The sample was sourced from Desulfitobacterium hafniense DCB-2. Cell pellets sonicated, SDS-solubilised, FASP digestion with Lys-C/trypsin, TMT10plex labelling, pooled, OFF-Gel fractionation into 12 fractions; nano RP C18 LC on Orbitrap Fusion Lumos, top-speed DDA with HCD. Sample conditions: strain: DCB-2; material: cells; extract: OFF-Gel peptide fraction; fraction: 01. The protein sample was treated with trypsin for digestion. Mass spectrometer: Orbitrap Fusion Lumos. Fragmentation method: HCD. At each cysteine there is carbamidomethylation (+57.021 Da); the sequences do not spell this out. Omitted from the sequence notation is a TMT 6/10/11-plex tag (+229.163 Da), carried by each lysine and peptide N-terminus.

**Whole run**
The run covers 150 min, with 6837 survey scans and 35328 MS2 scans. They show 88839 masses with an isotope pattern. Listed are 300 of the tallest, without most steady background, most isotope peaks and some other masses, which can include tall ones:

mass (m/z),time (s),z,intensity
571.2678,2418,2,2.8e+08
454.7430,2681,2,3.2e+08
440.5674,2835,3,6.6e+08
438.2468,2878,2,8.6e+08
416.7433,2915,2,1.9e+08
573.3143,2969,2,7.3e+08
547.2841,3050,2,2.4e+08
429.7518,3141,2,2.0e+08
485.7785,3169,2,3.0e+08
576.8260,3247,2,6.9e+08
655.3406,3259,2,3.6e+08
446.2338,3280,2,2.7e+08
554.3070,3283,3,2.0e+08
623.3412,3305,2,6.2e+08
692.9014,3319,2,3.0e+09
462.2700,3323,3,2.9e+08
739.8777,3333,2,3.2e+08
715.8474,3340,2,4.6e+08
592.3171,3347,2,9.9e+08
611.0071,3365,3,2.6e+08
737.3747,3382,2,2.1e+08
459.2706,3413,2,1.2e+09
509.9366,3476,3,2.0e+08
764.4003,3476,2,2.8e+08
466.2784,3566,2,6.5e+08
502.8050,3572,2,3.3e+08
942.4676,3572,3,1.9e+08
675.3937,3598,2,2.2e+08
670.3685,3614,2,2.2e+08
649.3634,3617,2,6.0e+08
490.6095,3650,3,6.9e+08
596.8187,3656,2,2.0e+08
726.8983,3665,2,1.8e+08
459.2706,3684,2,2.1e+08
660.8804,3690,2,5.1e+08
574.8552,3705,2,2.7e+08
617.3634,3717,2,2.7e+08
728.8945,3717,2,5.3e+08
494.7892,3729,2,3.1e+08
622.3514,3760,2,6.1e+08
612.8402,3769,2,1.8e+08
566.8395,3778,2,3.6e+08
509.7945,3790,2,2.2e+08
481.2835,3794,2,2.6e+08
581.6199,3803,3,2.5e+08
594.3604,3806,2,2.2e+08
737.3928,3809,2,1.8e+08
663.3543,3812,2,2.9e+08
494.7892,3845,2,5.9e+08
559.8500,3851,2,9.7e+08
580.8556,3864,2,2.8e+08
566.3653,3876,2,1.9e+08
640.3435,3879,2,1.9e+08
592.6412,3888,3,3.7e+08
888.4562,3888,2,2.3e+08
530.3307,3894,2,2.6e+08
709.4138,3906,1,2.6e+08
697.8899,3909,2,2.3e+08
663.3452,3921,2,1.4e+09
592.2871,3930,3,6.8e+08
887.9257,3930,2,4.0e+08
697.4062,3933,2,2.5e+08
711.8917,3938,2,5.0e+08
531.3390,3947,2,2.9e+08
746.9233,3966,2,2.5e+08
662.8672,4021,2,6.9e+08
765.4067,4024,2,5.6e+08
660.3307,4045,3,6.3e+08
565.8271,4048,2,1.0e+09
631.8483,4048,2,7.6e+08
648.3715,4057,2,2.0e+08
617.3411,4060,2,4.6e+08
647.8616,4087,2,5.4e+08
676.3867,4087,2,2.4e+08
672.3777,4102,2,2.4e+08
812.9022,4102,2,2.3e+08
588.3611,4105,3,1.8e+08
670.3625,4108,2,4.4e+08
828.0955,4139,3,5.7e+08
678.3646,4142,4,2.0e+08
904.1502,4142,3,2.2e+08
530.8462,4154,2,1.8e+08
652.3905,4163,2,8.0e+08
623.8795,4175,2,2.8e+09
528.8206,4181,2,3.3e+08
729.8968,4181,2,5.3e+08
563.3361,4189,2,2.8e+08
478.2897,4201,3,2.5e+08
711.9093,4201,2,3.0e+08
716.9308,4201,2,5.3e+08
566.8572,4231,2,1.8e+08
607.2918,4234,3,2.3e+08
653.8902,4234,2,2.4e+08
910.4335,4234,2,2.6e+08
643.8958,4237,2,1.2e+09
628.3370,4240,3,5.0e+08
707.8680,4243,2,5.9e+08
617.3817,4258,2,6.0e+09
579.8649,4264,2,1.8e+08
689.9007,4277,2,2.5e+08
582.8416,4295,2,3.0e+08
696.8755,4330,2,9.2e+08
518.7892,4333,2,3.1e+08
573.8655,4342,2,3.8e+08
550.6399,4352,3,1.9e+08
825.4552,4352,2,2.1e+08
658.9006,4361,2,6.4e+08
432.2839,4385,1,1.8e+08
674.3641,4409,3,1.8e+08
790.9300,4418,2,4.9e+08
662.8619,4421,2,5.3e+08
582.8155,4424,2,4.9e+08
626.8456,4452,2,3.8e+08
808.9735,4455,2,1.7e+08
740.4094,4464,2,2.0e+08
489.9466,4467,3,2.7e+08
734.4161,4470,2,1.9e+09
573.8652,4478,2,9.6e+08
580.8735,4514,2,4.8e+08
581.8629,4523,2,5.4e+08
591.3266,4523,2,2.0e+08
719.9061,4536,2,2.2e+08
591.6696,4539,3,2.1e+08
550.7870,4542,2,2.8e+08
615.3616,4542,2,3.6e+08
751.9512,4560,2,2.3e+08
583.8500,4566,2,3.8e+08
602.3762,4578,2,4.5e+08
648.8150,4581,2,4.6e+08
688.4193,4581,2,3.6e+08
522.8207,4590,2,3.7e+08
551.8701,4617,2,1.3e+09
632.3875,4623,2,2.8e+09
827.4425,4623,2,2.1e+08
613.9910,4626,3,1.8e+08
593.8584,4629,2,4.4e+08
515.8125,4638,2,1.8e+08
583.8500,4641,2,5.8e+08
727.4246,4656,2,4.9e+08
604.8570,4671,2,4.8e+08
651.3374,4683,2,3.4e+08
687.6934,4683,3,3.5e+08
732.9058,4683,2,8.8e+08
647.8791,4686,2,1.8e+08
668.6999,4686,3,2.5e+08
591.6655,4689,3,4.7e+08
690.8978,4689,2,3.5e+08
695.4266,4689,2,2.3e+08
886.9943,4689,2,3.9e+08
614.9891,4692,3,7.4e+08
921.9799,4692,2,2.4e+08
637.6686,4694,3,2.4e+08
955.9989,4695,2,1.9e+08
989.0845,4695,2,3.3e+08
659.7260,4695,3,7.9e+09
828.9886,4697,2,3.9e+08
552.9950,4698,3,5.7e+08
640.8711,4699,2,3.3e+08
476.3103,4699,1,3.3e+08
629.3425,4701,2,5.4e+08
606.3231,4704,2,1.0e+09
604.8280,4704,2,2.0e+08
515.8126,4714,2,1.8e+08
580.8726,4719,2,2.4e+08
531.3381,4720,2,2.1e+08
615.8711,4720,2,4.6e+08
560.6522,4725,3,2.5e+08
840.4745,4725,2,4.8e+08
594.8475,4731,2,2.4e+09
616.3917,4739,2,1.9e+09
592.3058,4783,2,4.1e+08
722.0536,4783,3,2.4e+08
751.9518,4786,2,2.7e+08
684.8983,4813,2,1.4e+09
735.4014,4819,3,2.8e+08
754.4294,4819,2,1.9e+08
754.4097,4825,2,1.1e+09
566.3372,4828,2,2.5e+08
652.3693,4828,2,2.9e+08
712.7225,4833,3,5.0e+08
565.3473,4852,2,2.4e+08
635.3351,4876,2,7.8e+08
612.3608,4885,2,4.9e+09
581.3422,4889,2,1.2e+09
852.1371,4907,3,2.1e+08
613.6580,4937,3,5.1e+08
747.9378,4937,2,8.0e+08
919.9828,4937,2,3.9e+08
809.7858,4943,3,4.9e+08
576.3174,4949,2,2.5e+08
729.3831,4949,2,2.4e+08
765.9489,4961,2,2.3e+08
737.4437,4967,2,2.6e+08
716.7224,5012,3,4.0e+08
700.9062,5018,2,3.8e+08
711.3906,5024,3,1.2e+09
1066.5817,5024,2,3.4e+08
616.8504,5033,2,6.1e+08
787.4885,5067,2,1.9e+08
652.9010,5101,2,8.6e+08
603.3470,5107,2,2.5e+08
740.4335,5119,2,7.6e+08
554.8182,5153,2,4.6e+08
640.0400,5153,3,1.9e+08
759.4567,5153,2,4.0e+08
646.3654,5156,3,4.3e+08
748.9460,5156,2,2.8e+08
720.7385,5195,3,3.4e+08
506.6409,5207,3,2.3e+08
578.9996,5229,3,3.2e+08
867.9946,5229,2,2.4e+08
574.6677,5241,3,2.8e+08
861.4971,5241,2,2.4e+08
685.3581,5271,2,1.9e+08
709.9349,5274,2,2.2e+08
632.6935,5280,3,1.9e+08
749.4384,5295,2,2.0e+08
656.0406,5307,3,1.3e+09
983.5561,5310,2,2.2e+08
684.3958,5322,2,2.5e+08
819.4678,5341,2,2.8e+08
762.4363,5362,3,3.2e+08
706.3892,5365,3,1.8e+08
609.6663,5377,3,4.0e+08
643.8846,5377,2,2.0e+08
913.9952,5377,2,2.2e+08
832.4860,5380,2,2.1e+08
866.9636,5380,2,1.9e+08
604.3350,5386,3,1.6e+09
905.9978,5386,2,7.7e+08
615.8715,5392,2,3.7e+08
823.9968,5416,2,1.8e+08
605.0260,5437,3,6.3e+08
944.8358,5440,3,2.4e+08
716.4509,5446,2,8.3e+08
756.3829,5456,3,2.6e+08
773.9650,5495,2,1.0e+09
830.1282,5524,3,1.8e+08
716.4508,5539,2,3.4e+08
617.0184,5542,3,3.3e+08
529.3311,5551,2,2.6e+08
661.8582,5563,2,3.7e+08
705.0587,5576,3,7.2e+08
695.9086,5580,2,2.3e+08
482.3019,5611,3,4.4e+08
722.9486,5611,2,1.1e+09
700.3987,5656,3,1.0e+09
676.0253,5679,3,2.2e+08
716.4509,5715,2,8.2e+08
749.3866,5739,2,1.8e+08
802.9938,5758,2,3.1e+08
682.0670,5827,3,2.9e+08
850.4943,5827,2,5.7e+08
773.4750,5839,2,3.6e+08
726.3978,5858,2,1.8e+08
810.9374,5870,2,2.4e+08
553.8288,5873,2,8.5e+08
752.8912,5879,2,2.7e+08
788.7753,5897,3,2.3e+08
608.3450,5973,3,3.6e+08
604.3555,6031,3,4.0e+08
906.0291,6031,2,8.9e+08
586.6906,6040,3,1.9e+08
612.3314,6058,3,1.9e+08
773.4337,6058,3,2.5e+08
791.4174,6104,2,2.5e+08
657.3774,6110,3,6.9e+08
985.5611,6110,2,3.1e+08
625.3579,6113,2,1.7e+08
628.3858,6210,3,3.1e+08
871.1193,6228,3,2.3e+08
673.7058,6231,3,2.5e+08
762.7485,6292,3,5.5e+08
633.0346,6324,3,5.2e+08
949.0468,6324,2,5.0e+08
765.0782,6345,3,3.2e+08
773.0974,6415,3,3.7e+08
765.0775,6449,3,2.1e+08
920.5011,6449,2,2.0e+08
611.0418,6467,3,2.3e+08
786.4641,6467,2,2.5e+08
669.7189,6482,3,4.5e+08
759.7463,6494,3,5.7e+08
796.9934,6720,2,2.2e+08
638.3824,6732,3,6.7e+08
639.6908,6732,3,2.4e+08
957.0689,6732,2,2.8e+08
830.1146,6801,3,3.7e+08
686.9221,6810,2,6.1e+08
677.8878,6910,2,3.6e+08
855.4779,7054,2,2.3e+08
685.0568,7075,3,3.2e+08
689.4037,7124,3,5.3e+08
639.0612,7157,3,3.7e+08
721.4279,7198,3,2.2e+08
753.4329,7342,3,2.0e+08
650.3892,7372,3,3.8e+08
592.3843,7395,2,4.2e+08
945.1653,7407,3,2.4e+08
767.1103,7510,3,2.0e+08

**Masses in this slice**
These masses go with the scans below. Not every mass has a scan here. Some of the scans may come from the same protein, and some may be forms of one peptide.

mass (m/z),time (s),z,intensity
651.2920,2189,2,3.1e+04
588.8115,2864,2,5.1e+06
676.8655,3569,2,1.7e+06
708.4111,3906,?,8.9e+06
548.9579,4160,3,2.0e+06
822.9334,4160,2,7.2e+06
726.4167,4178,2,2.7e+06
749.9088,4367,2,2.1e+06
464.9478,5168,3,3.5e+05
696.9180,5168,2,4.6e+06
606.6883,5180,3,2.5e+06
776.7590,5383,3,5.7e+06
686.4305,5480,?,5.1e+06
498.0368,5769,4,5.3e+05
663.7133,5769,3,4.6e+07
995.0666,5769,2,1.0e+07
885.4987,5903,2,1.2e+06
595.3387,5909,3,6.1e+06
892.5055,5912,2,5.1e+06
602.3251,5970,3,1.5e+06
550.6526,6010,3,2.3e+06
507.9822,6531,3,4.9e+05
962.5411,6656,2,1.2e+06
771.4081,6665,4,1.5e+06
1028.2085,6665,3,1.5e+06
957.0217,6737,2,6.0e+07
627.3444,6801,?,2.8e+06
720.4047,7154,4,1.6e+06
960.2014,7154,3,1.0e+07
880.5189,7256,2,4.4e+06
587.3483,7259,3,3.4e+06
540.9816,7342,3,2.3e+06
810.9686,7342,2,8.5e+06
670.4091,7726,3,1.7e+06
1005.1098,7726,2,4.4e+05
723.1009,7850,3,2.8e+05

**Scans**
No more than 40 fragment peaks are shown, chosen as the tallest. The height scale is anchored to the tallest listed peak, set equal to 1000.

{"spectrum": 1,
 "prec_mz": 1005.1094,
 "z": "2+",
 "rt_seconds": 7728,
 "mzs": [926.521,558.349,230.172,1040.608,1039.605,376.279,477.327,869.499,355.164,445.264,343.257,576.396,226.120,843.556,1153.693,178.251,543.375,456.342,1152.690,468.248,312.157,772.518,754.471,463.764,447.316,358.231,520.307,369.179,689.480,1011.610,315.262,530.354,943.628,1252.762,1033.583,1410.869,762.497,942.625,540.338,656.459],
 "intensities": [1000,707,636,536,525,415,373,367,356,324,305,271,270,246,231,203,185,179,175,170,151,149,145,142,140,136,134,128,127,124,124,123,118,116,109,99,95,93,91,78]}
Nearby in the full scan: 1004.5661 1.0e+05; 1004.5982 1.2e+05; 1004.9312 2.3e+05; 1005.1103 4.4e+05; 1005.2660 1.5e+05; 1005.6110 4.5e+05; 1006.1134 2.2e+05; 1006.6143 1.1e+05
Top candidate: LISLFDDTITTLAK
Estimated confidence: 99%
Identified fragments: 230.172 is cleaved tag, 376.279 is y1+, 343.257 is b1+, 543.375 is b3+, 456.342 is b2+, 447.316 is y2+, 315.262 is a1+, 1033.583 is b7+, 762.497 is y5+, 656.459 is b4+

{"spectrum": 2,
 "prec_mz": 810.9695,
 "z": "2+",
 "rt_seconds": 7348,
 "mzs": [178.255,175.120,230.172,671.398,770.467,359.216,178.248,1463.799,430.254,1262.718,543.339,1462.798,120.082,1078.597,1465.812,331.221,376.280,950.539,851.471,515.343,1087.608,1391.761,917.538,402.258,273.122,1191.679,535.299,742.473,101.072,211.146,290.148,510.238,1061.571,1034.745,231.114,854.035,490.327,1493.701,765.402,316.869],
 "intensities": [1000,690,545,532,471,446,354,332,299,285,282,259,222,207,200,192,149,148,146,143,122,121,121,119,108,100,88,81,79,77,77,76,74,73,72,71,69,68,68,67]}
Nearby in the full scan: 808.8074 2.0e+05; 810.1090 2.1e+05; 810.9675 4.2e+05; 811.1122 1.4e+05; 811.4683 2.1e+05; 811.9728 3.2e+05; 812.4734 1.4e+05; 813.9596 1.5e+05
Top candidate: EALQVFTSLLDR
Estimated confidence: 99%
Identified fragments: 175.120 is y1+, 230.172 is cleaved tag, 671.398 is b4+, 770.467 is b5+, 359.216 is b1+, 430.254 is b2+, 1262.718 is y11+, 543.339 is b3+, 120.082 is Imm-F, 1078.597 is y9+, 331.221 is a1+, 950.539 is y8+, 851.471 is y7+, 515.343 is a3+, 1087.608 is b8-H2O+, 917.538 is b6+, 402.258 is a2+, 273.122 is y2-NH3+, 1191.679 is y10+, 742.473 is a5+, 101.072 is Imm-Q, 290.148 is y2+, 1061.571 is y9-NH3+

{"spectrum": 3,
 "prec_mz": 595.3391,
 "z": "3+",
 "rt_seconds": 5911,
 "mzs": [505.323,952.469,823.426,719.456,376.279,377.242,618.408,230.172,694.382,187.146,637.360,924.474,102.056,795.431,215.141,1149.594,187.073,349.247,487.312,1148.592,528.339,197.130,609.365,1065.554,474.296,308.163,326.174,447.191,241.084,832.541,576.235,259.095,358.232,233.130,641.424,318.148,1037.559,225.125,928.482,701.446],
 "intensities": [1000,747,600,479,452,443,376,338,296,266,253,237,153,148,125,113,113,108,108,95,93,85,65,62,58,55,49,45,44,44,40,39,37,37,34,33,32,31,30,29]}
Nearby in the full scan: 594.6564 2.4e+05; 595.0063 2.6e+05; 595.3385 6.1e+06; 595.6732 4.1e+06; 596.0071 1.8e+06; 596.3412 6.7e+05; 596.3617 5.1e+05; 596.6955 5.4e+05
Top candidate: FPYGEEITIEK
Estimated confidence: 99%
Identified fragments: 505.323 is y2+, 952.469 is b6+, 823.426 is b5+, 719.456 is y4+, 376.279 is y1+, 377.242 is b1+, 618.408 is y3+, 230.172 is cleaved tag, 694.382 is b4+, 187.146 is int. IT-CO, 637.360 is b3+, 924.474 is a6+, 102.056 is Imm-E, 795.431 is a5+, 215.141 is int. IT, 1149.594 is b8-H2O+ iso1, 187.073 is int. GE, 349.247 is a1+, 487.312 is y2-H2O+, 1148.592 is b8-H2O+, 197.130 is int. IT-H2O, 609.365 is a3+, 1065.554 is b7+, 474.296 is b2+, 447.191 is int. PYGE, 241.084 is int. EE-H2O, 832.541 is y5+, 576.235 is int. PYGEE, 259.095 is int. EE, 318.148 is int. PYG, 1037.559 is a7+, 701.446 is y4-H2O+

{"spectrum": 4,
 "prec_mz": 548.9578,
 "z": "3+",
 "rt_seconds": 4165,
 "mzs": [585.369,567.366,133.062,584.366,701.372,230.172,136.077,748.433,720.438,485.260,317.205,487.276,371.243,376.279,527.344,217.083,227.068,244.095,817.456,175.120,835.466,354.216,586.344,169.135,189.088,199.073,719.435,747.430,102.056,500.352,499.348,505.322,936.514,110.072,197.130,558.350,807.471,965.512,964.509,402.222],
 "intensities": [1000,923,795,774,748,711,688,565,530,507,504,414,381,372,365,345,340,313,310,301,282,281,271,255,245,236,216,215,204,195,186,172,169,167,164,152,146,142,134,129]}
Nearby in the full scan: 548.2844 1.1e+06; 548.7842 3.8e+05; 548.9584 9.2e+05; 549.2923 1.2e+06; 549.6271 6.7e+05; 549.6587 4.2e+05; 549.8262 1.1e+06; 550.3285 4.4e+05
Top candidate: EAGVDM[+15.9949]ETPVPVR
Estimated confidence: 99%
Identified fragments: 567.366 is y5+, 701.372 is b5+, 230.172 is cleaved tag, 487.276 is b3+, 371.243 is y3+, 175.120 is y1+, 354.216 is y3-NH3+, 586.344 is b4+, 102.056 is Imm-E, 558.350 is a4+

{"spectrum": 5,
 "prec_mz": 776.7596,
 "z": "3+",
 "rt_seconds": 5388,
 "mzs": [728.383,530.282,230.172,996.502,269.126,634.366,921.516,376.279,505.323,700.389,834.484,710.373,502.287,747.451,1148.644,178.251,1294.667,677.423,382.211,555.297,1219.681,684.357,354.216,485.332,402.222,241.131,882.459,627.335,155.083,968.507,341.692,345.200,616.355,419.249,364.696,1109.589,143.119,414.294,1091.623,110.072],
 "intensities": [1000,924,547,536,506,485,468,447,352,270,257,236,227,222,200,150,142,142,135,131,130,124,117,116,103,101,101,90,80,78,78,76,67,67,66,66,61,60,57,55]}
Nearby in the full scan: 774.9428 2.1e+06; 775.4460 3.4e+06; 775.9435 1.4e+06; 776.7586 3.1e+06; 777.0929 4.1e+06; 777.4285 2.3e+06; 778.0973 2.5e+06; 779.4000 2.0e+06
Top candidate: DGQPTPGNIAGGISSIEEK
Estimated confidence: 99%
Identified fragments: 728.383 is b5+, 530.282 is b3+, 230.172 is cleaved tag, 996.502 is b8+, 269.126 is int. PGN, 634.366 is y3+, 921.516 is y6+, 376.279 is y1+, 505.323 is y2+, 700.389 is a5+, 834.484 is y5+, 710.373 is b5-H2O+, 502.287 is a3+, 747.451 is y4+, 1148.644 is y9+, 1294.667 is b12+, 382.211 is int. PGNI, 1219.681 is y10+, 402.222 is b2+, 882.459 is b7+, 627.335 is b4+, 155.083 is int. PG, 968.507 is a8+, 345.200 is b1+, 616.355 is y3-H2O+, 1109.589 is b9+, 1091.623 is y8+

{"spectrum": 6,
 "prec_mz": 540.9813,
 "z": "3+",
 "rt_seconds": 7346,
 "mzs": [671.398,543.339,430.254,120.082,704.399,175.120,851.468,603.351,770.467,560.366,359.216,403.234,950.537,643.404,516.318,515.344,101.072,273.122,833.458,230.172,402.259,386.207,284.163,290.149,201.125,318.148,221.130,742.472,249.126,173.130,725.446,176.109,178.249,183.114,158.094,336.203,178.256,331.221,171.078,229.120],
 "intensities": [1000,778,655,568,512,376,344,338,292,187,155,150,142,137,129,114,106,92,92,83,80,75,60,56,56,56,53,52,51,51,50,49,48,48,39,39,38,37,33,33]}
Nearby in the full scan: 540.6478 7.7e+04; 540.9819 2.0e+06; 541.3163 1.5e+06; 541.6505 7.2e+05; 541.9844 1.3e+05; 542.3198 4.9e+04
The same neutral mass as scan 2, in a different charge state and at about the same time. Recurring here: scan 2's b2+, b3+, b4+, b5+, y1+, y2+, y7+ and y8+.
Top candidate: EALQVFTSLLDR
Estimated confidence: 99%
Identified fragments: 671.398 is b4+, 543.339 is b3+, 430.254 is b2+, 120.082 is Imm-F, 704.399 is y6+, 175.120 is y1+, 851.468 is y7+, 603.351 is y5+, 770.467 is b5+, 359.216 is b1+, 403.234 is y3+, 950.537 is y8+, 643.404 is a4+, 516.318 is y4+, 515.344 is a3+, 101.072 is Imm-Q, 273.122 is y2-NH3+, 833.458 is y7-H2O+, 230.172 is cleaved tag, 402.259 is a2+, 386.207 is y3-NH3+, 290.149 is y2+, 201.125 is int. SL, 221.130 is int. FT-CO, 742.472 is a5+, 249.126 is int. FT, 173.130 is int. SL-CO, 183.114 is int. SL-H2O, 158.094 is y1-NH3+, 331.221 is a1+, 229.120 is int. LD

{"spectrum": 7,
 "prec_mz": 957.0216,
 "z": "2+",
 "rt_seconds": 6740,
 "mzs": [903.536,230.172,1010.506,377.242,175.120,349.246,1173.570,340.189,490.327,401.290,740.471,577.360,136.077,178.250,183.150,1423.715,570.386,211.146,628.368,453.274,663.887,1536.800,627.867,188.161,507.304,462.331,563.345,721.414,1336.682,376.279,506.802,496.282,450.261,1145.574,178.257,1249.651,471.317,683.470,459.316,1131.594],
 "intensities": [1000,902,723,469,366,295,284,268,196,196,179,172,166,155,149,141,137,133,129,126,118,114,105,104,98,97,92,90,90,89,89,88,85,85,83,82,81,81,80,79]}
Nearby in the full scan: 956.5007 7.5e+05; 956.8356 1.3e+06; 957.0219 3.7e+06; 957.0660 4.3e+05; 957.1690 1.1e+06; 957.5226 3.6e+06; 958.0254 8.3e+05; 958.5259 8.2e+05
Top candidate: FLSSGSSDYPIELLR
Estimated confidence: 99%
Identified fragments: 903.536 is y7+, 230.172 is cleaved tag, 1010.506 is b8+, 377.242 is b1+, 175.120 is y1+, 349.246 is a1+, 1173.570 is b9+, 340.189 is int. PIE, 490.327 is b2+, 401.290 is y3+, 740.471 is y6+, 577.360 is b3+, 136.077 is Imm-Y, 183.150 is int. PI-CO, 1423.715 is y13+, 211.146 is int. PI, 453.274 is int. PIEL, 1536.800 is y14+, 462.331 is a2+, 721.414 is b5+, 1336.682 is y12+, 1145.574 is a9+, 1249.651 is y11+
Likely also present: GIAVIVPEWDVEK, charge 2, m/z 957.07; its peaks: 376.279 is y1+, 471.317 is b3+, 570.386 is b4+, 683.470 is b5+, 1131.594 is y7+

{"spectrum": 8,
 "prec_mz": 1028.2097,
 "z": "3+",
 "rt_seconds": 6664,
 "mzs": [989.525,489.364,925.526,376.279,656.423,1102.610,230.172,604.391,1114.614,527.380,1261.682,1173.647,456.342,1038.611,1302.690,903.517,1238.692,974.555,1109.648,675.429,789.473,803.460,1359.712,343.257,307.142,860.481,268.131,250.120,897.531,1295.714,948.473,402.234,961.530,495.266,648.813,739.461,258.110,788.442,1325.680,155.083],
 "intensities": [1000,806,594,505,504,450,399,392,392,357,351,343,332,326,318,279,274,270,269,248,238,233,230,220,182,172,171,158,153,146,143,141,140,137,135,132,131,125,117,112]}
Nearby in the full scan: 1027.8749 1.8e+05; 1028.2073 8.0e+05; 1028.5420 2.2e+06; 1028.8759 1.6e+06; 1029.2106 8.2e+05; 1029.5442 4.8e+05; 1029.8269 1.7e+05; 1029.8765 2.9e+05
Top candidate: LLAEM[+15.9949]GEIAEGPSTIFGM[+15.9949]ANNADLK
Estimated confidence: 99%
Identified fragments: 989.525 is b7+, 489.364 is y2+, 925.526 is b7-CH4SO+, 376.279 is y1+, 656.423 is b4+, 1102.610 is b8+, 230.172 is cleaved tag, 604.391 is y3+, 1114.614 is y9-CH4SO+, 527.380 is b3+, 1261.682 is y10-CH4SO+, 1173.647 is b9+, 456.342 is b2+, 1038.611 is b8-CH4SO+, 1302.690 is b10+, 903.517 is y6+, 1238.692 is b10-CH4SO+, 974.555 is y7+, 1109.648 is b9-CH4SO+, 675.429 is y4+, 789.473 is y5+, 803.460 is b5+, 1359.712 is b11+, 343.257 is b1+, 860.481 is b6+, 1295.714 is b11-CH4SO+, 961.530 is a7+, 739.461 is b5-CH4SO+, 258.110 is int. AEG, 1325.680 is y10+, 155.083 is int. GP

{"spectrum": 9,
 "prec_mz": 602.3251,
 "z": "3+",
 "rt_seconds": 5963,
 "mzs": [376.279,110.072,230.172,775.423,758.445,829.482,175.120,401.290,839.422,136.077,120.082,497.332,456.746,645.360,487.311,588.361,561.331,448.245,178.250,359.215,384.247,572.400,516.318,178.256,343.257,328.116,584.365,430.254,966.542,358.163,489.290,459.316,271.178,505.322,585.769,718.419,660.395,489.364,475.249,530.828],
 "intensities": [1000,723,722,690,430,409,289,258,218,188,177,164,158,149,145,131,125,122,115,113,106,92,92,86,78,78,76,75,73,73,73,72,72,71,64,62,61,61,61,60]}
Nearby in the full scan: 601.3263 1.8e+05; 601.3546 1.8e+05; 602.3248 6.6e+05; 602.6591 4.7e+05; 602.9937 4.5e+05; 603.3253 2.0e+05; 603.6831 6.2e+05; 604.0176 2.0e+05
Top candidate: M[+15.9949]ALYDHALEDILR
Estimated confidence: 99%
Identified fragments: 110.072 is Imm-H, 230.172 is cleaved tag, 775.423 is b5-CH4SO+, 758.445 is y6+, 829.482 is y7+, 175.120 is y1+, 401.290 is y3+, 839.422 is b5+, 136.077 is Imm-Y, 497.332 is b3-CH4SO+, 645.360 is y5+, 561.331 is b3+, 448.245 is b2+, 384.247 is b2-CH4SO+, 516.318 is y4+, 966.542 is y8+, 358.163 is int. LED, 271.178 is y2-NH3+, 660.395 is b4-CH4SO+

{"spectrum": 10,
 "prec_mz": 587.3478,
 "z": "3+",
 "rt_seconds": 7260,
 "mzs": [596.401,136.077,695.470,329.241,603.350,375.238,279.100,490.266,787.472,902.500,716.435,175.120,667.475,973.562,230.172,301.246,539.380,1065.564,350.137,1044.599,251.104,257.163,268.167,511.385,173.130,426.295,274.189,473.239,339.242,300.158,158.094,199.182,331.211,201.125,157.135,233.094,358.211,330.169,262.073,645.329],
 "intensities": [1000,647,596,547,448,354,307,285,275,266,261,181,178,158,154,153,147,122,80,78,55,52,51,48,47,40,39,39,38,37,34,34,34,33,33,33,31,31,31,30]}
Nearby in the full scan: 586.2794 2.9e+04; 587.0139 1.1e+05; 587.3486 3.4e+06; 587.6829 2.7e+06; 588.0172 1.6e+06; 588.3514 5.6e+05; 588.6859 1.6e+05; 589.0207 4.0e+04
Top candidate: VPLGVYDALIDTVR
Estimated confidence: 99%
Identified fragments: 596.401 is b4+, 136.077 is Imm-Y, 695.470 is b5+, 329.241 is b1+, 603.350 is y5+, 375.238 is y3+, 279.100 is int. YD, 490.266 is y4+, 787.472 is y7+, 902.500 is y8+, 716.435 is y6+, 175.120 is y1+, 667.475 is a5+, 973.562 is b7+, 230.172 is cleaved tag, 301.246 is a1+, 539.380 is b3+, 1065.564 is y9+, 350.137 is int. YDA, 1044.599 is b8+, 251.104 is int. YD-CO, 257.163 is y2-NH3+, 268.167 is int. PLG, 511.385 is a3+, 173.130 is int. TV-CO, 426.295 is b2+, 274.189 is y2+, 473.239 is y4-NH3+, 300.158 is int. DAL, 158.094 is y1-NH3+, 201.125 is int. TV, 358.211 is y3-NH3+, 330.169 is int. IDT, 645.329 is int. PLGVYD

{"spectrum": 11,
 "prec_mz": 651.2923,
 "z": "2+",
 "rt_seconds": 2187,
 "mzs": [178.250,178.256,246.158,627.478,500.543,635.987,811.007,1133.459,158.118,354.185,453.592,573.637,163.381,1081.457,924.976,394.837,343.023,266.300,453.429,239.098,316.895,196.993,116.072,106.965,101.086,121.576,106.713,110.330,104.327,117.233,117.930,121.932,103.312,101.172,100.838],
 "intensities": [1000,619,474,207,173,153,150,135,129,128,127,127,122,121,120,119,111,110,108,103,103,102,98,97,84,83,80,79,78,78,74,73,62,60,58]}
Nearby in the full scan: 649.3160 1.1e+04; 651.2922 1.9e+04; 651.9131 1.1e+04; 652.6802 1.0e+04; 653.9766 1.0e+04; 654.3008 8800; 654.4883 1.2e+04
Top candidate: no reliable match

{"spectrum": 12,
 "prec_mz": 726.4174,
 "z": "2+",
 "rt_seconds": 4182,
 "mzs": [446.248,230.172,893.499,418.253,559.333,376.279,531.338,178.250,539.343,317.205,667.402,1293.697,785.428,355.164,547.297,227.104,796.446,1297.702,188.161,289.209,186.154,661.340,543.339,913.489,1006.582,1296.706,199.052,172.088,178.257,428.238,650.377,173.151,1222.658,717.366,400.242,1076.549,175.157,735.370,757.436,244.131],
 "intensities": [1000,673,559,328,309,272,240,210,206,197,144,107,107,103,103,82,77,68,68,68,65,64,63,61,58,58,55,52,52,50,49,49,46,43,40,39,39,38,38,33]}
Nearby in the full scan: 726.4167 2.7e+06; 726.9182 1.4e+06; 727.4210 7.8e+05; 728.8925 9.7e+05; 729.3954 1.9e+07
Top candidate: SEIPEQYK
Estimated confidence: 99%
Identified fragments: 446.248 is b2+, 230.172 is cleaved tag, 893.499 is y5+, 418.253 is a2+, 559.333 is b3+, 376.279 is y1+, 531.338 is a3+, 539.343 is y2+, 317.205 is b1+, 667.402 is y3+, 785.428 is b5+, 355.164 is int. PEQ, 227.104 is int. PE, 796.446 is y4+, 289.209 is a1+, 913.489 is b6+, 1006.582 is y6+, 428.238 is b2-H2O+, 650.377 is y3-NH3+, 1076.549 is b7+, 757.436 is a5+

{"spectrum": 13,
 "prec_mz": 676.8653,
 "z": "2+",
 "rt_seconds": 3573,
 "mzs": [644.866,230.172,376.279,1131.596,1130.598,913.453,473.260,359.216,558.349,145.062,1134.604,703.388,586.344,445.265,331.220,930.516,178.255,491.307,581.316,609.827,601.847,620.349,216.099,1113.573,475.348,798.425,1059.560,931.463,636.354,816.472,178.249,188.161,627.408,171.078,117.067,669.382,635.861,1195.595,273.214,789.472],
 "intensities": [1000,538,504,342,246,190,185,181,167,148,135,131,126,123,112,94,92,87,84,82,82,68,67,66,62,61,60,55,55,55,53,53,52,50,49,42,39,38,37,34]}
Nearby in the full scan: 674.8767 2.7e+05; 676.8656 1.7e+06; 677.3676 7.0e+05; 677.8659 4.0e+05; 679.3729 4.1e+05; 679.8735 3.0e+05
Top candidate: ENLM[+15.9949]EDK
Estimated confidence: 99%
Identified fragments: 644.866 is prec-CH4SO++, 230.172 is cleaved tag, 376.279 is y1+, 913.453 is b6-CH4SO+, 473.260 is b2+, 359.216 is b1+, 558.349 is a3+, 703.388 is y4-CH4SO+, 586.344 is b3+, 445.265 is a2+, 331.220 is a1+, 930.516 is y6-CH4SO+, 491.307 is y2+, 620.349 is y3+, 798.425 is b5-CH4SO+, 816.472 is y5-CH4SO+, 669.382 is b4-CH4SO+

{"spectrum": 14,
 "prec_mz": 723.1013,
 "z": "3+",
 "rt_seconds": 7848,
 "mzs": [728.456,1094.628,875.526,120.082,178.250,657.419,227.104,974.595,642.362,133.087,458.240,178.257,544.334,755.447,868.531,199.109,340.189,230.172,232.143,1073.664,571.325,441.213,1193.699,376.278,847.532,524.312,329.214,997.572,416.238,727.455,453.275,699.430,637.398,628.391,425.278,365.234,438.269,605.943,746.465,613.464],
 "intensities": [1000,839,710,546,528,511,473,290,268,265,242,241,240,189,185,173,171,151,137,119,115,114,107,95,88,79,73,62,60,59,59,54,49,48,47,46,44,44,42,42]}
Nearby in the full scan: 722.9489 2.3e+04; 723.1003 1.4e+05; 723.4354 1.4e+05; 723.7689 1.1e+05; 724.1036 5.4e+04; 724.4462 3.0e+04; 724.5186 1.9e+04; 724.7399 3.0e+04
Top candidate: VGSALAFVVPEILALPEGR
Estimated confidence: 99%
Identified fragments: 728.456 is b6+, 1094.628 is y10+, 875.526 is b7+, 120.082 is Imm-F, 657.419 is b5+, 227.104 is int. PE, 974.595 is b8+, 642.362 is y6+, 458.240 is y4+, 544.334 is b4+, 755.447 is y7+, 868.531 is y8+, 199.109 is int. PE-CO, 340.189 is int. PEI, 230.172 is cleaved tag, 232.143 is y2+, 1073.664 is b9+, 571.325 is y5+, 441.213 is y4-NH3+, 1193.699 is y11+, 847.532 is a7+, 524.312 is int. PEILA, 997.572 is y9+, 453.275 is int. PEIL, 637.398 is int. PEILAL

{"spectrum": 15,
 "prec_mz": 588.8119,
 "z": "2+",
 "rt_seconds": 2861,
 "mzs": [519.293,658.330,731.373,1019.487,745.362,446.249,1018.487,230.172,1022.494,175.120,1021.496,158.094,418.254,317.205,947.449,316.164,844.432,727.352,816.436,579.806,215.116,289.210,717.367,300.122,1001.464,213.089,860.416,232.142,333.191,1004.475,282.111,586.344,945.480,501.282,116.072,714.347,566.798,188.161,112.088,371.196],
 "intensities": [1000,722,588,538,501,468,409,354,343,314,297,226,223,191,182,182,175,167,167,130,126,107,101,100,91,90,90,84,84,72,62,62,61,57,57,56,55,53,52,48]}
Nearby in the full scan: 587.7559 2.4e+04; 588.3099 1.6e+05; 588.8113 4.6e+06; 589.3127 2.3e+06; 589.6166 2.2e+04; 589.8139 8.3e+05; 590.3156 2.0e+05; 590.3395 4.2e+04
Top candidate: SEPDSVTGR
Estimated confidence: 99%
Identified fragments: 519.293 is y5+, 658.330 is b4+, 731.373 is y7+, 745.362 is b5+, 446.249 is b2+, 230.172 is cleaved tag, 175.120 is y1+, 158.094 is y1-NH3+, 418.254 is a2+, 317.205 is b1+, 316.164 is y3-NH3+, 844.432 is b6+, 727.352 is b5-H2O+, 816.436 is a6+, 579.806 is prec-H2O++, 215.116 is y2-NH3+, 289.210 is a1+, 717.367 is a5+, 300.122 is int. PDS, 213.089 is int. PD, 860.416 is y8+, 232.142 is y2+, 333.191 is y3+, 282.111 is int. PDS-H2O, 945.480 is b7+, 501.282 is y5-H2O+, 714.347 is y7-NH3+, 112.088 is Imm-R-NH3

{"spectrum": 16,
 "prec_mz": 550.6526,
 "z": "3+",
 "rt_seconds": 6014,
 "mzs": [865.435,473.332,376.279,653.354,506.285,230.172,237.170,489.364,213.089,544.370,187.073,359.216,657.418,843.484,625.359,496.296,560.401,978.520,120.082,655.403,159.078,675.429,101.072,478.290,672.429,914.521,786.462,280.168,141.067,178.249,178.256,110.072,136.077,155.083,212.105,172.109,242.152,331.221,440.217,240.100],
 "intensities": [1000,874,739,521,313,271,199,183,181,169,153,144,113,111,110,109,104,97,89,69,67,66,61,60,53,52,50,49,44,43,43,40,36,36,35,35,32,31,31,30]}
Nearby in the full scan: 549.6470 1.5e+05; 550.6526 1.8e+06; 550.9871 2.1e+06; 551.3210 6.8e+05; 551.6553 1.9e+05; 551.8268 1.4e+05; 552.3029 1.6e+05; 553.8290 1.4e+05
Top candidate: EFFPDIQAPK
Estimated confidence: 99%
Identified fragments: 865.435 is b5+, 473.332 is y2+, 376.279 is y1+, 653.354 is b3+, 506.285 is b2+, 230.172 is cleaved tag, 237.170 is y2++, 213.089 is int. PD, 544.370 is y3+, 359.216 is b1+, 625.359 is a3+, 978.520 is b6+, 120.082 is Imm-F, 655.403 is y4-NH3+, 101.072 is Imm-Q, 478.290 is a2+, 672.429 is y4+, 242.152 is int. IQ, 331.221 is a1+

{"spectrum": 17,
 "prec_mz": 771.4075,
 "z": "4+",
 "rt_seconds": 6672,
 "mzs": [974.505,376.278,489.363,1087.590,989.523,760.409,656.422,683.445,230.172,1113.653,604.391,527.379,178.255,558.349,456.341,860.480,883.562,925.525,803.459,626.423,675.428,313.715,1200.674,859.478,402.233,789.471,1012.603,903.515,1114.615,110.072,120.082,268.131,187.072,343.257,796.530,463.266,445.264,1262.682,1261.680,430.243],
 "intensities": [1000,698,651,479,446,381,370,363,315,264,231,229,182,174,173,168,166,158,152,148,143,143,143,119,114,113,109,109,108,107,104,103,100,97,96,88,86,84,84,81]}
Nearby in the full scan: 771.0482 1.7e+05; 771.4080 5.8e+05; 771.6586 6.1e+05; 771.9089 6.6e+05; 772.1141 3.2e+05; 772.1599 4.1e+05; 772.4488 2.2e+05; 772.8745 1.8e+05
The same neutral mass as scan 8, at another charge and at about the same time. Shared peaks include scan 8's b6+, b7+, y1+, y2+, y3+, y4+, y5+ and y6+.
Top candidate: LLAEM[+15.9949]GEIAEGPSTIFGM[+15.9949]ANNADLK
Estimated confidence: 99%
Identified fragments: 376.278 is y1+, 489.363 is y2+, 989.523 is b7+, 656.422 is b4+, 230.172 is cleaved tag, 604.391 is y3+, 527.379 is b3+, 456.341 is b2+, 860.480 is b6+, 925.525 is b7-CH4SO+, 803.459 is b5+, 675.428 is y4+, 789.471 is y5+, 903.515 is y6+, 1114.615 is y9-CH4SO+, 120.082 is Imm-F, 187.072 is int. GE, 343.257 is b1+, 1262.682 is y10-CH4SO+ iso1, 1261.680 is y10-CH4SO+
Likely also present: NTISDVDLITESLGHIK, charge 3, m/z 771.78; its peaks: 445.264 is b2+, 558.349 is b3+, 626.423 is y3+, 683.445 is y4+, 760.409 is b5+, 796.530 is y5+, 859.478 is b6+, 883.562 is y6+, 974.505 is b7+, 1012.603 is y7+, 1087.590 is b8+, 1113.653 is y8+, 1200.674 is b9+

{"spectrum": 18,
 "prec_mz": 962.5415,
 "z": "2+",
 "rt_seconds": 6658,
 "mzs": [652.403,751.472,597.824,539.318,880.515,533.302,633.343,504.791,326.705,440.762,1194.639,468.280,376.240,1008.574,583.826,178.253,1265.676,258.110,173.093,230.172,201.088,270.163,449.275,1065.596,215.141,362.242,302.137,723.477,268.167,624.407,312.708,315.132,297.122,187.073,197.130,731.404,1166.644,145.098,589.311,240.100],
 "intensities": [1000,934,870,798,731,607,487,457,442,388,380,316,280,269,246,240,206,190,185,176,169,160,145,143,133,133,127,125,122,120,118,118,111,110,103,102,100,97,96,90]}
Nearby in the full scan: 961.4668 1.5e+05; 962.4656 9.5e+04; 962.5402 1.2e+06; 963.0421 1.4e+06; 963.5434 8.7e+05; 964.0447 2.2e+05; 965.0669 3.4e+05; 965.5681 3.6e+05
Top candidate: THALVEQGEALTAELL
Estimated confidence: 99%
Identified fragments: 652.403 is b4+, 751.472 is b5+, 597.824 is b9++, 539.318 is b3+, 880.515 is b6+, 533.302 is b8++, 633.343 is b10++, 1194.639 is b9+, 468.280 is b2+, 1008.574 is b7+, 1265.676 is b10+, 258.110 is int. EQ, 173.093 is int. TA, 230.172 is cleaved tag, 201.088 is int. EA, 1065.596 is b8+, 215.141 is int. LT, 302.137 is int. TAE, 723.477 is a5+, 624.407 is a4+, 315.132 is int. EQG, 297.122 is int. EQG-H2O, 187.073 is int. GE, 197.130 is int. LT-H2O, 731.404 is b12-H2O++, 1166.644 is a9+, 145.098 is int. TA-CO, 589.311 is b9-NH3++, 240.100 is int. EQ-H2O

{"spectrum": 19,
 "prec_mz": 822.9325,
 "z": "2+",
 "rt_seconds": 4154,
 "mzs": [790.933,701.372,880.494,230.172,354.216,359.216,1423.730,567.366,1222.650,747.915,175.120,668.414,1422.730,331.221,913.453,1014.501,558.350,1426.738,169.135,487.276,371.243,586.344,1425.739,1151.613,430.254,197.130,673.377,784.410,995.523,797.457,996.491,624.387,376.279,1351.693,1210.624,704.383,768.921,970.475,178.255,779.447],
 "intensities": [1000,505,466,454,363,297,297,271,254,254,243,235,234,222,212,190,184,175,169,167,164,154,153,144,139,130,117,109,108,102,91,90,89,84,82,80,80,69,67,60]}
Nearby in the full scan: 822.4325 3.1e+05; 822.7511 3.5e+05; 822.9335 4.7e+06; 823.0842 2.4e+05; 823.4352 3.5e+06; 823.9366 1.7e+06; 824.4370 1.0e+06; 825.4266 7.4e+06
The same neutral mass as scan 4, at another charge and at about the same time. The peaks in common include scan 4's b3+, b4+, b5+, y1+, y3+ and y5+.
Top candidate: EAGVDM[+15.9949]ETPVPVR
Estimated confidence: 99%
Identified fragments: 790.933 is prec-CH4SO++, 701.372 is b5+, 880.494 is y8-CH4SO+, 230.172 is cleaved tag, 354.216 is y3-NH3+, 359.216 is b1+, 567.366 is y5+, 1222.650 is y12-CH4SO+, 175.120 is y1+, 668.414 is y6+, 331.221 is a1+, 913.453 is b7-CH4SO+, 1014.501 is b8-CH4SO+, 558.350 is a4+, 487.276 is b3+, 371.243 is y3+, 586.344 is b4+, 1151.613 is y11-CH4SO+, 430.254 is b2+, 673.377 is a5+, 784.410 is b6-CH4SO+, 995.523 is y9-CH4SO+, 797.457 is y7+, 1210.624 is b10-CH4SO+, 779.447 is y7-H2O+

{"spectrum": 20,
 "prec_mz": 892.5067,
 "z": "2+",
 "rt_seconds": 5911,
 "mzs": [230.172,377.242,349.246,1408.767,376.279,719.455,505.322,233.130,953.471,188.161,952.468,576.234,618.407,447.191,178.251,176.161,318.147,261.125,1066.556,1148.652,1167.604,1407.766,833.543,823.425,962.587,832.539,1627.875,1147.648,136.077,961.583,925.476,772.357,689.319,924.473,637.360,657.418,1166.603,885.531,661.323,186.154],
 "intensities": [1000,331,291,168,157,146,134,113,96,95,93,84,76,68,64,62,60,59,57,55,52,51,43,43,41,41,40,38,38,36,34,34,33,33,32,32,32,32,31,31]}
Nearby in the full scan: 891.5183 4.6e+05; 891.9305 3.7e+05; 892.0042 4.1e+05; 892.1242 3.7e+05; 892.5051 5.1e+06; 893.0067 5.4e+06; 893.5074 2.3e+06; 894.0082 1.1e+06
The same neutral mass as scan 3, in a different charge state and at about the same time. Shared peaks include that scan's b3+, b5+, b6+, y1+, y2+, y3+, y4+ and y5+.
Top candidate: FPYGEEITIEK
Estimated confidence: 99%
Identified fragments: 230.172 is cleaved tag, 377.242 is b1+, 349.246 is a1+, 376.279 is y1+, 719.455 is y4+, 505.322 is y2+, 953.471 is b6+ iso1, 952.468 is b6+, 576.234 is int. PYGEE, 618.407 is y3+, 447.191 is int. PYGE, 318.147 is int. PYG, 1407.766 is y10+, 833.543 is y5+ iso1, 823.425 is b5+, 962.587 is y6+ iso1, 832.539 is y5+, 1147.648 is y8+, 136.077 is Imm-Y, 961.583 is y6+, 925.476 is a6+ iso1, 689.319 is int. PYGEEI, 924.473 is a6+, 637.360 is b3+, 1166.603 is b8+

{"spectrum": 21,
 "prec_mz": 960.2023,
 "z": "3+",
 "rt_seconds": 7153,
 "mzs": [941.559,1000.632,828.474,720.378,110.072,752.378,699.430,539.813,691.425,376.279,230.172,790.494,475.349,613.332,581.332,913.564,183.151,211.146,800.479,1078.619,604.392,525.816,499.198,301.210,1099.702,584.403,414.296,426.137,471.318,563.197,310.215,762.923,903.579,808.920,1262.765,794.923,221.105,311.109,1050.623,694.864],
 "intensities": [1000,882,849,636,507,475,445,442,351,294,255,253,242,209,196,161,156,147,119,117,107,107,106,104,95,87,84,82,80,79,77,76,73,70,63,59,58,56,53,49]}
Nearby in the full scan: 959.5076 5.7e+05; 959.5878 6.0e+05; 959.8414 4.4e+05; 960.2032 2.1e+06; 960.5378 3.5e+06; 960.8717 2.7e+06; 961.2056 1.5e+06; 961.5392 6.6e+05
Top candidate: ALGLDELHM[+15.9949]YDIYVPIVSEVK
Estimated confidence: 99%
Identified fragments: 941.559 is b7+, 1000.632 is y7+, 828.474 is b6+, 110.072 is Imm-H, 752.378 is b11++, 699.430 is b5+, 539.813 is b8++, 691.425 is y4+, 376.279 is y1+, 230.172 is cleaved tag, 790.494 is y5+, 475.349 is y2+, 613.332 is b9++, 913.564 is a7+, 183.151 is int. PI-CO, 211.146 is int. PI, 800.479 is a6+, 1078.619 is b8+, 604.392 is y3+, 301.210 is b1+, 1099.702 is y8+, 584.403 is b4+, 414.296 is b2+, 426.137 is int. M[+15.9949]YD, 471.318 is b3+, 563.197 is int. HM[+15.9949]YD, 310.215 is int. VPI, 903.579 is y6+, 808.920 is b12++, 1262.765 is y9+, 311.109 is int. M[+15.9949]Y, 1050.623 is a8+, 694.864 is b10++

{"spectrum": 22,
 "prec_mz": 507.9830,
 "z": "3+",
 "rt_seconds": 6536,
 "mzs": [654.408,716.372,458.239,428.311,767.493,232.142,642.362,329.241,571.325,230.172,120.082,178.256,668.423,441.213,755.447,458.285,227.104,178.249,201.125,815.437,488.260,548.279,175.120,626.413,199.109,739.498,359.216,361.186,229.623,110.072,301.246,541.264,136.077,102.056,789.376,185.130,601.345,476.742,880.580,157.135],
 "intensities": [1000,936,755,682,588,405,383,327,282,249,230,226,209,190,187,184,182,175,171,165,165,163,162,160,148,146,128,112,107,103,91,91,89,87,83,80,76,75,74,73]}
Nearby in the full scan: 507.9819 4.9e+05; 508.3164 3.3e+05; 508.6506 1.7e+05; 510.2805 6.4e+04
Compared with scan 14, the neutral mass is about 645.35 Da lighter. The peaks in common include that scan's y2+, y4+, y5+, y6+ and y7+. Moved by the same mass: scan 14's b8+ to 329.241 (b1+ here), b9+ to 428.311 (b2+ here).
Top candidate: VVPEILALPEGR
Estimated confidence: 99%
Identified fragments: 654.408 is b4+, 458.239 is y4+, 428.311 is b2+, 767.493 is b5+, 232.142 is y2+, 642.362 is y6+, 329.241 is b1+, 571.325 is y5+, 230.172 is cleaved tag, 441.213 is y4-NH3+, 755.447 is y7+, 227.104 is int. PE, 175.120 is y1+, 626.413 is a4+, 199.109 is int. PE-CO, 739.498 is a5+, 361.186 is y3+, 229.623 is y4++, 301.246 is a1+, 102.056 is Imm-E, 185.130 is int. LA, 880.580 is b6+, 157.135 is int. LA-CO

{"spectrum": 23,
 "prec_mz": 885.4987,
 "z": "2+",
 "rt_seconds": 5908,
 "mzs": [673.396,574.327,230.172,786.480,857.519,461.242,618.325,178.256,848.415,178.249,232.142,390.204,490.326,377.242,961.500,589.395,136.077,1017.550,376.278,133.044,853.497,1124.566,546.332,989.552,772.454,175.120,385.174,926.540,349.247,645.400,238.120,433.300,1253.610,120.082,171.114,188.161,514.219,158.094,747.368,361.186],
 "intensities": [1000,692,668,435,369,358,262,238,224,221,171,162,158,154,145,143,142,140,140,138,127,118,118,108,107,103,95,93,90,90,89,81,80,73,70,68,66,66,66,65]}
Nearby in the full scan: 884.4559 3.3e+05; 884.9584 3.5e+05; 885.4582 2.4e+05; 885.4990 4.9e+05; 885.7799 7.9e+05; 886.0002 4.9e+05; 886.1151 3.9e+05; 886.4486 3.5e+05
Top candidate: FLVIETEEM[+15.9949]GK
Estimated confidence: 65%
Identified fragments: 230.172 is cleaved tag, 490.326 is b2+, 377.242 is b1+, 589.395 is b3+, 376.278 is y1+, 853.497 is prec-CH4SO++, 349.247 is a1+, 433.300 is y2+, 120.082 is Imm-F
Likely also present: CALVIACPTGEEYLTEGTVEGR, charge 3, m/z 885.44; its peaks: 175.120 is y1+, 232.142 is y2+, 361.186 is y3+, 461.242 is b2+, 574.327 is b3+, 618.325 is y6+, 673.396 is b4+, 747.368 is y7+, 786.480 is b5+, 848.415 is y8+, 857.519 is b6+, 961.500 is y9+, 1017.550 is b7+, 1124.566 is y10+, 1253.610 is y11+

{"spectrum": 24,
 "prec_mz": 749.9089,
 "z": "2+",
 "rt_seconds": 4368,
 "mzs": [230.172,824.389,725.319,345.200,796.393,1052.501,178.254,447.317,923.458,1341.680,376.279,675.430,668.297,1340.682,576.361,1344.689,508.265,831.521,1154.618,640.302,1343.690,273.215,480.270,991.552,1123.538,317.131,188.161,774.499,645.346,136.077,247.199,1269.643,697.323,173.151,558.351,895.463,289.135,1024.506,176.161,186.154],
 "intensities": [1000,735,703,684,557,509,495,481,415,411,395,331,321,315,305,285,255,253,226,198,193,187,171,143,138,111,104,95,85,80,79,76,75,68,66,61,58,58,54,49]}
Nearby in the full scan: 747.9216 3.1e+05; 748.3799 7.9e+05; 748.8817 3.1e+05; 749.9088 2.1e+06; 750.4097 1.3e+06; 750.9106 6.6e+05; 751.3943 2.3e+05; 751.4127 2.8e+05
Top candidate: DYCGVVEAK
Estimated confidence: 99%
Identified fragments: 230.172 is cleaved tag, 824.389 is b5+, 725.319 is b4+, 345.200 is b1+, 796.393 is a5+, 1052.501 is b7+, 447.317 is y2+, 923.458 is b6+, 376.279 is y1+, 675.430 is y4+, 668.297 is b3+, 576.361 is y3+, 508.265 is b2+, 831.521 is y6+, 1154.618 is y8+, 640.302 is a3+, 480.270 is a2+, 991.552 is y7+, 1123.538 is b8+, 317.131 is int. CGV, 774.499 is y5+, 136.077 is Imm-Y, 697.323 is a4+, 558.351 is y3-H2O+, 895.463 is a6+, 1024.506 is a7+

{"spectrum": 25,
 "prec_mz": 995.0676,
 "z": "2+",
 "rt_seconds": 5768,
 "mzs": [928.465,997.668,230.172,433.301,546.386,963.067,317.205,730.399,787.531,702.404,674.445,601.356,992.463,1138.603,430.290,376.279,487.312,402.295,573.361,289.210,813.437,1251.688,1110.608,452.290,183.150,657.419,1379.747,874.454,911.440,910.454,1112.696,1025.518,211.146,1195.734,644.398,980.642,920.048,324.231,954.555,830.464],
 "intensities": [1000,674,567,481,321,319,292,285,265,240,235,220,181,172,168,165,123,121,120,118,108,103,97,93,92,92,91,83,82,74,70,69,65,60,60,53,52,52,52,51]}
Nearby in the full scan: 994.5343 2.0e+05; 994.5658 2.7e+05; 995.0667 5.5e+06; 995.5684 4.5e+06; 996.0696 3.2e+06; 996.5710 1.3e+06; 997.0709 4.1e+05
Top candidate: SLGNEM[+15.9949]DPILQIGK
Estimated confidence: 99%
Identified fragments: 928.465 is b7-CH4SO+, 997.668 is y7+, 230.172 is cleaved tag, 433.301 is y2+, 546.386 is y3+, 963.067 is prec-CH4SO++, 317.205 is b1+, 730.399 is b5+, 787.531 is y5+, 702.404 is a5+, 674.445 is y4+, 601.356 is b4+, 992.463 is b7+, 1138.603 is b9-CH4SO+, 430.290 is b2+, 376.279 is y1+, 487.312 is b3+, 402.295 is a2+, 573.361 is a4+, 289.210 is a1+, 813.437 is b6-CH4SO+, 1251.688 is b10-CH4SO+, 452.290 is int. PILQ, 183.150 is int. PI-CO, 657.419 is y4-NH3+, 1379.747 is b11-CH4SO+, 1112.696 is y8+, 1025.518 is b8-CH4SO+, 211.146 is int. PI, 1195.734 is y9-CH4SO+, 980.642 is y7-NH3+, 324.231 is int. PIL

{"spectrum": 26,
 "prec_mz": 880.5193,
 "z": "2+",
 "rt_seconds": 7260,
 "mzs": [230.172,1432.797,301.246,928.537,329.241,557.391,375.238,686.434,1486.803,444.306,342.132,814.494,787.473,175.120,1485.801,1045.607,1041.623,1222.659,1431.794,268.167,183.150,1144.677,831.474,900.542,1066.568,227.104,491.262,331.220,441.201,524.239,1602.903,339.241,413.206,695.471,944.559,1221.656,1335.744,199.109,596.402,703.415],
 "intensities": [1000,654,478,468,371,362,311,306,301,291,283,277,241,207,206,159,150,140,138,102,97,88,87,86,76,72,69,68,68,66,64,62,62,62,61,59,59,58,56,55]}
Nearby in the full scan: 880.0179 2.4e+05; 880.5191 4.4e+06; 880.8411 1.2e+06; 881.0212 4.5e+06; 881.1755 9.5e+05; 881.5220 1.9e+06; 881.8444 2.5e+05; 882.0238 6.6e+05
The same neutral mass as scan 10, at another charge and at about the same time. Recurring here: that scan's b1+, b4+, b5+, y1+, y3+ and y7+.
Top candidate: VPLGVYDALIDTVR
Estimated confidence: 99%
Identified fragments: 230.172 is cleaved tag, 301.246 is a1+, 329.241 is b1+, 375.238 is y3+, 787.473 is y7+, 175.120 is y1+, 1431.794 is y13+, 268.167 is int. PLG, 695.471 is b5+, 1221.656 is y11+, 596.402 is b4+
Likely also present: TLIEQNLIPEDVTIQVLTQSR, charge 3, m/z 880.51; its peaks: 444.306 is b2+, 491.262 is y4+, 557.391 is b3+, 686.434 is b4+, 703.415 is y6+, 814.494 is b5+, 831.474 is y7+, 928.537 is b6+, 944.559 is y8+, 1041.623 is b7+, 1045.607 is y9+, 1144.677 is y10+, 1485.801 is y13+

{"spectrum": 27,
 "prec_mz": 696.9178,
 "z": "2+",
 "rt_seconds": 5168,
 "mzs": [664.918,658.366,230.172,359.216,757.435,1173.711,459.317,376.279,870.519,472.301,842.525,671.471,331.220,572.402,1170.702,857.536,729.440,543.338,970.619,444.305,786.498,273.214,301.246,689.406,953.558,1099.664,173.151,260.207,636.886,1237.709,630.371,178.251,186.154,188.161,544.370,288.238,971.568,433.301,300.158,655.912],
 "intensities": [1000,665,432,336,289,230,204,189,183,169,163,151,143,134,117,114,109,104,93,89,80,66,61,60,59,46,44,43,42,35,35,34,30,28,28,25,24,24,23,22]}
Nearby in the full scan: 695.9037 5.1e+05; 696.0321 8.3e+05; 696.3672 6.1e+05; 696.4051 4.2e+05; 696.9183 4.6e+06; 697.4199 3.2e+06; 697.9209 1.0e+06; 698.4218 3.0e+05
Top candidate: EIADVIM[+15.9949]K
Estimated confidence: 99%
Identified fragments: 664.918 is prec-CH4SO++, 658.366 is b4+, 230.172 is cleaved tag, 359.216 is b1+, 757.435 is b5+, 459.317 is y2-CH4SO+, 376.279 is y1+, 870.519 is b6+, 472.301 is b2+, 842.525 is a6+, 671.471 is y4-CH4SO+, 331.220 is a1+, 572.402 is y3-CH4SO+, 857.536 is y6-CH4SO+, 729.440 is a5+, 543.338 is b3+, 970.619 is y7-CH4SO+, 444.305 is a2+, 786.498 is y5-CH4SO+, 953.558 is b7-CH4SO+, 630.371 is a4+, 300.158 is int. IAD

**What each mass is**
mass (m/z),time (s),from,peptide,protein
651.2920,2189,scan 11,unlabelled,-
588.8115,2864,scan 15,SEPDSVTGR,UvrABC system protein A (B8FST5)
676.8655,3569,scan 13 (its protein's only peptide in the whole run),ENLM[+15.9949]EDK,Bacterioferritin (B8FY20) (rests on one peptide)
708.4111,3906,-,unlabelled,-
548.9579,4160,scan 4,EAGVDM[+15.9949]ETPVPVR,Oligopeptidase F (B8G012)
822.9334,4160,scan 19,EAGVDM[+15.9949]ETPVPVR,Oligopeptidase F (B8G012)
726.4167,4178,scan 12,SEIPEQYK,Oligopeptidase F (B8G012)
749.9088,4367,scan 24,DYCGVVEAK,B3/4 domain protein (B8FSM8)
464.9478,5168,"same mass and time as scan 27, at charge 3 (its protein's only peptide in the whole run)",EIADVIM[+15.9949]K,folE (rests on one peptide)
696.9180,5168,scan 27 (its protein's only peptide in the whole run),EIADVIM[+15.9949]K,folE (rests on one peptide)
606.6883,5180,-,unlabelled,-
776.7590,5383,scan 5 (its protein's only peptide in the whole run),DGQPTPGNIAGGISSIEEK,Altronate dehydratase (B8G2E3) (rests on one peptide)
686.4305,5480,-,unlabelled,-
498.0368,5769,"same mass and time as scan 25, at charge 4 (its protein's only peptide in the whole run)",SLGNEM[+15.9949]DPILQIGK,CRM domain-containing protein (B8FUR8) (rests on one peptide)
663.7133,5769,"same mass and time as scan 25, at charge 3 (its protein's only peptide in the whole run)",SLGNEM[+15.9949]DPILQIGK,CRM domain-containing protein (B8FUR8) (rests on one peptide)
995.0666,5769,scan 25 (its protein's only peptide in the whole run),SLGNEM[+15.9949]DPILQIGK,CRM domain-containing protein (B8FUR8) (rests on one peptide)
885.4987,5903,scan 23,FLVIETEEM[+15.9949]GK (uncertain),"ExsB family protein (B8G2C3), if the peptide is right"
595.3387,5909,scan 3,FPYGEEITIEK,ExsB family protein (B8G2C3)
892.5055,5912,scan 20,FPYGEEITIEK,ExsB family protein (B8G2C3)
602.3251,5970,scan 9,M[+15.9949]ALYDHALEDILR,Oligopeptidase F (B8G012)
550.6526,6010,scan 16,EFFPDIQAPK,UvrABC system protein A (B8FST5)
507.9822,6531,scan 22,VVPEILALPEGR,Oligopeptidase F (B8G012)
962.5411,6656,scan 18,THALVEQGEALTAELL,Oligopeptidase F (B8G012)
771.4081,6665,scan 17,LLAEM[+15.9949]GEIAEGPSTIFGM[+15.9949]ANNADLK,Oligopeptidase F (B8G012)
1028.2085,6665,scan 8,LLAEM[+15.9949]GEIAEGPSTIFGM[+15.9949]ANNADLK,Oligopeptidase F (B8G012)
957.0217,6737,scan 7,FLSSGSSDYPIELLR,Oligopeptidase F (B8G012)
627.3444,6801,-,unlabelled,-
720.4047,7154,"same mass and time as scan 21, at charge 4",ALGLDELHM[+15.9949]YDIYVPIVSEVK,Oligopeptidase F (B8G012)
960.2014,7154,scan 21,ALGLDELHM[+15.9949]YDIYVPIVSEVK,Oligopeptidase F (B8G012)
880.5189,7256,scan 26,VPLGVYDALIDTVR,Oligopeptidase F (B8G012)
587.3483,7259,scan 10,VPLGVYDALIDTVR,Oligopeptidase F (B8G012)
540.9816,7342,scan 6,EALQVFTSLLDR,Oligopeptidase F (B8G012)
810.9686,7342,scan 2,EALQVFTSLLDR,Oligopeptidase F (B8G012)
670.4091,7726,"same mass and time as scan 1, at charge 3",LISLFDDTITTLAK,B3/4 domain protein (B8FSM8)
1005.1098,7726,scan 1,LISLFDDTITTLAK,B3/4 domain protein (B8FSM8)
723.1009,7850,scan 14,VGSALAFVVPEILALPEGR,Oligopeptidase F (B8G012)

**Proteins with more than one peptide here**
- Scans 1 and 24: 2 peptides of B3/4 domain protein (Dhaf_2205, B8FSM8). These scans cover residues 34-47 and 206-214 of its 221 residues.
- Scans 2, 4, 6, 7, 8, 9, 10, 12, 14, 17, 18, 19, 21, 22 and 26: 11 peptides of Oligopeptidase F (Dhaf_3050, B8G012). These scans cover residues 10-17, 106-124, 135-147, 160-184, 266-279, 295-315, 471-486 and 555-594 of its 599 residues.
- Scans 15 and 16: 2 peptides of UvrABC system protein A (Dhaf_2265, B8FST5). These scans cover residues 250-259 and 810-818 of its 820 residues.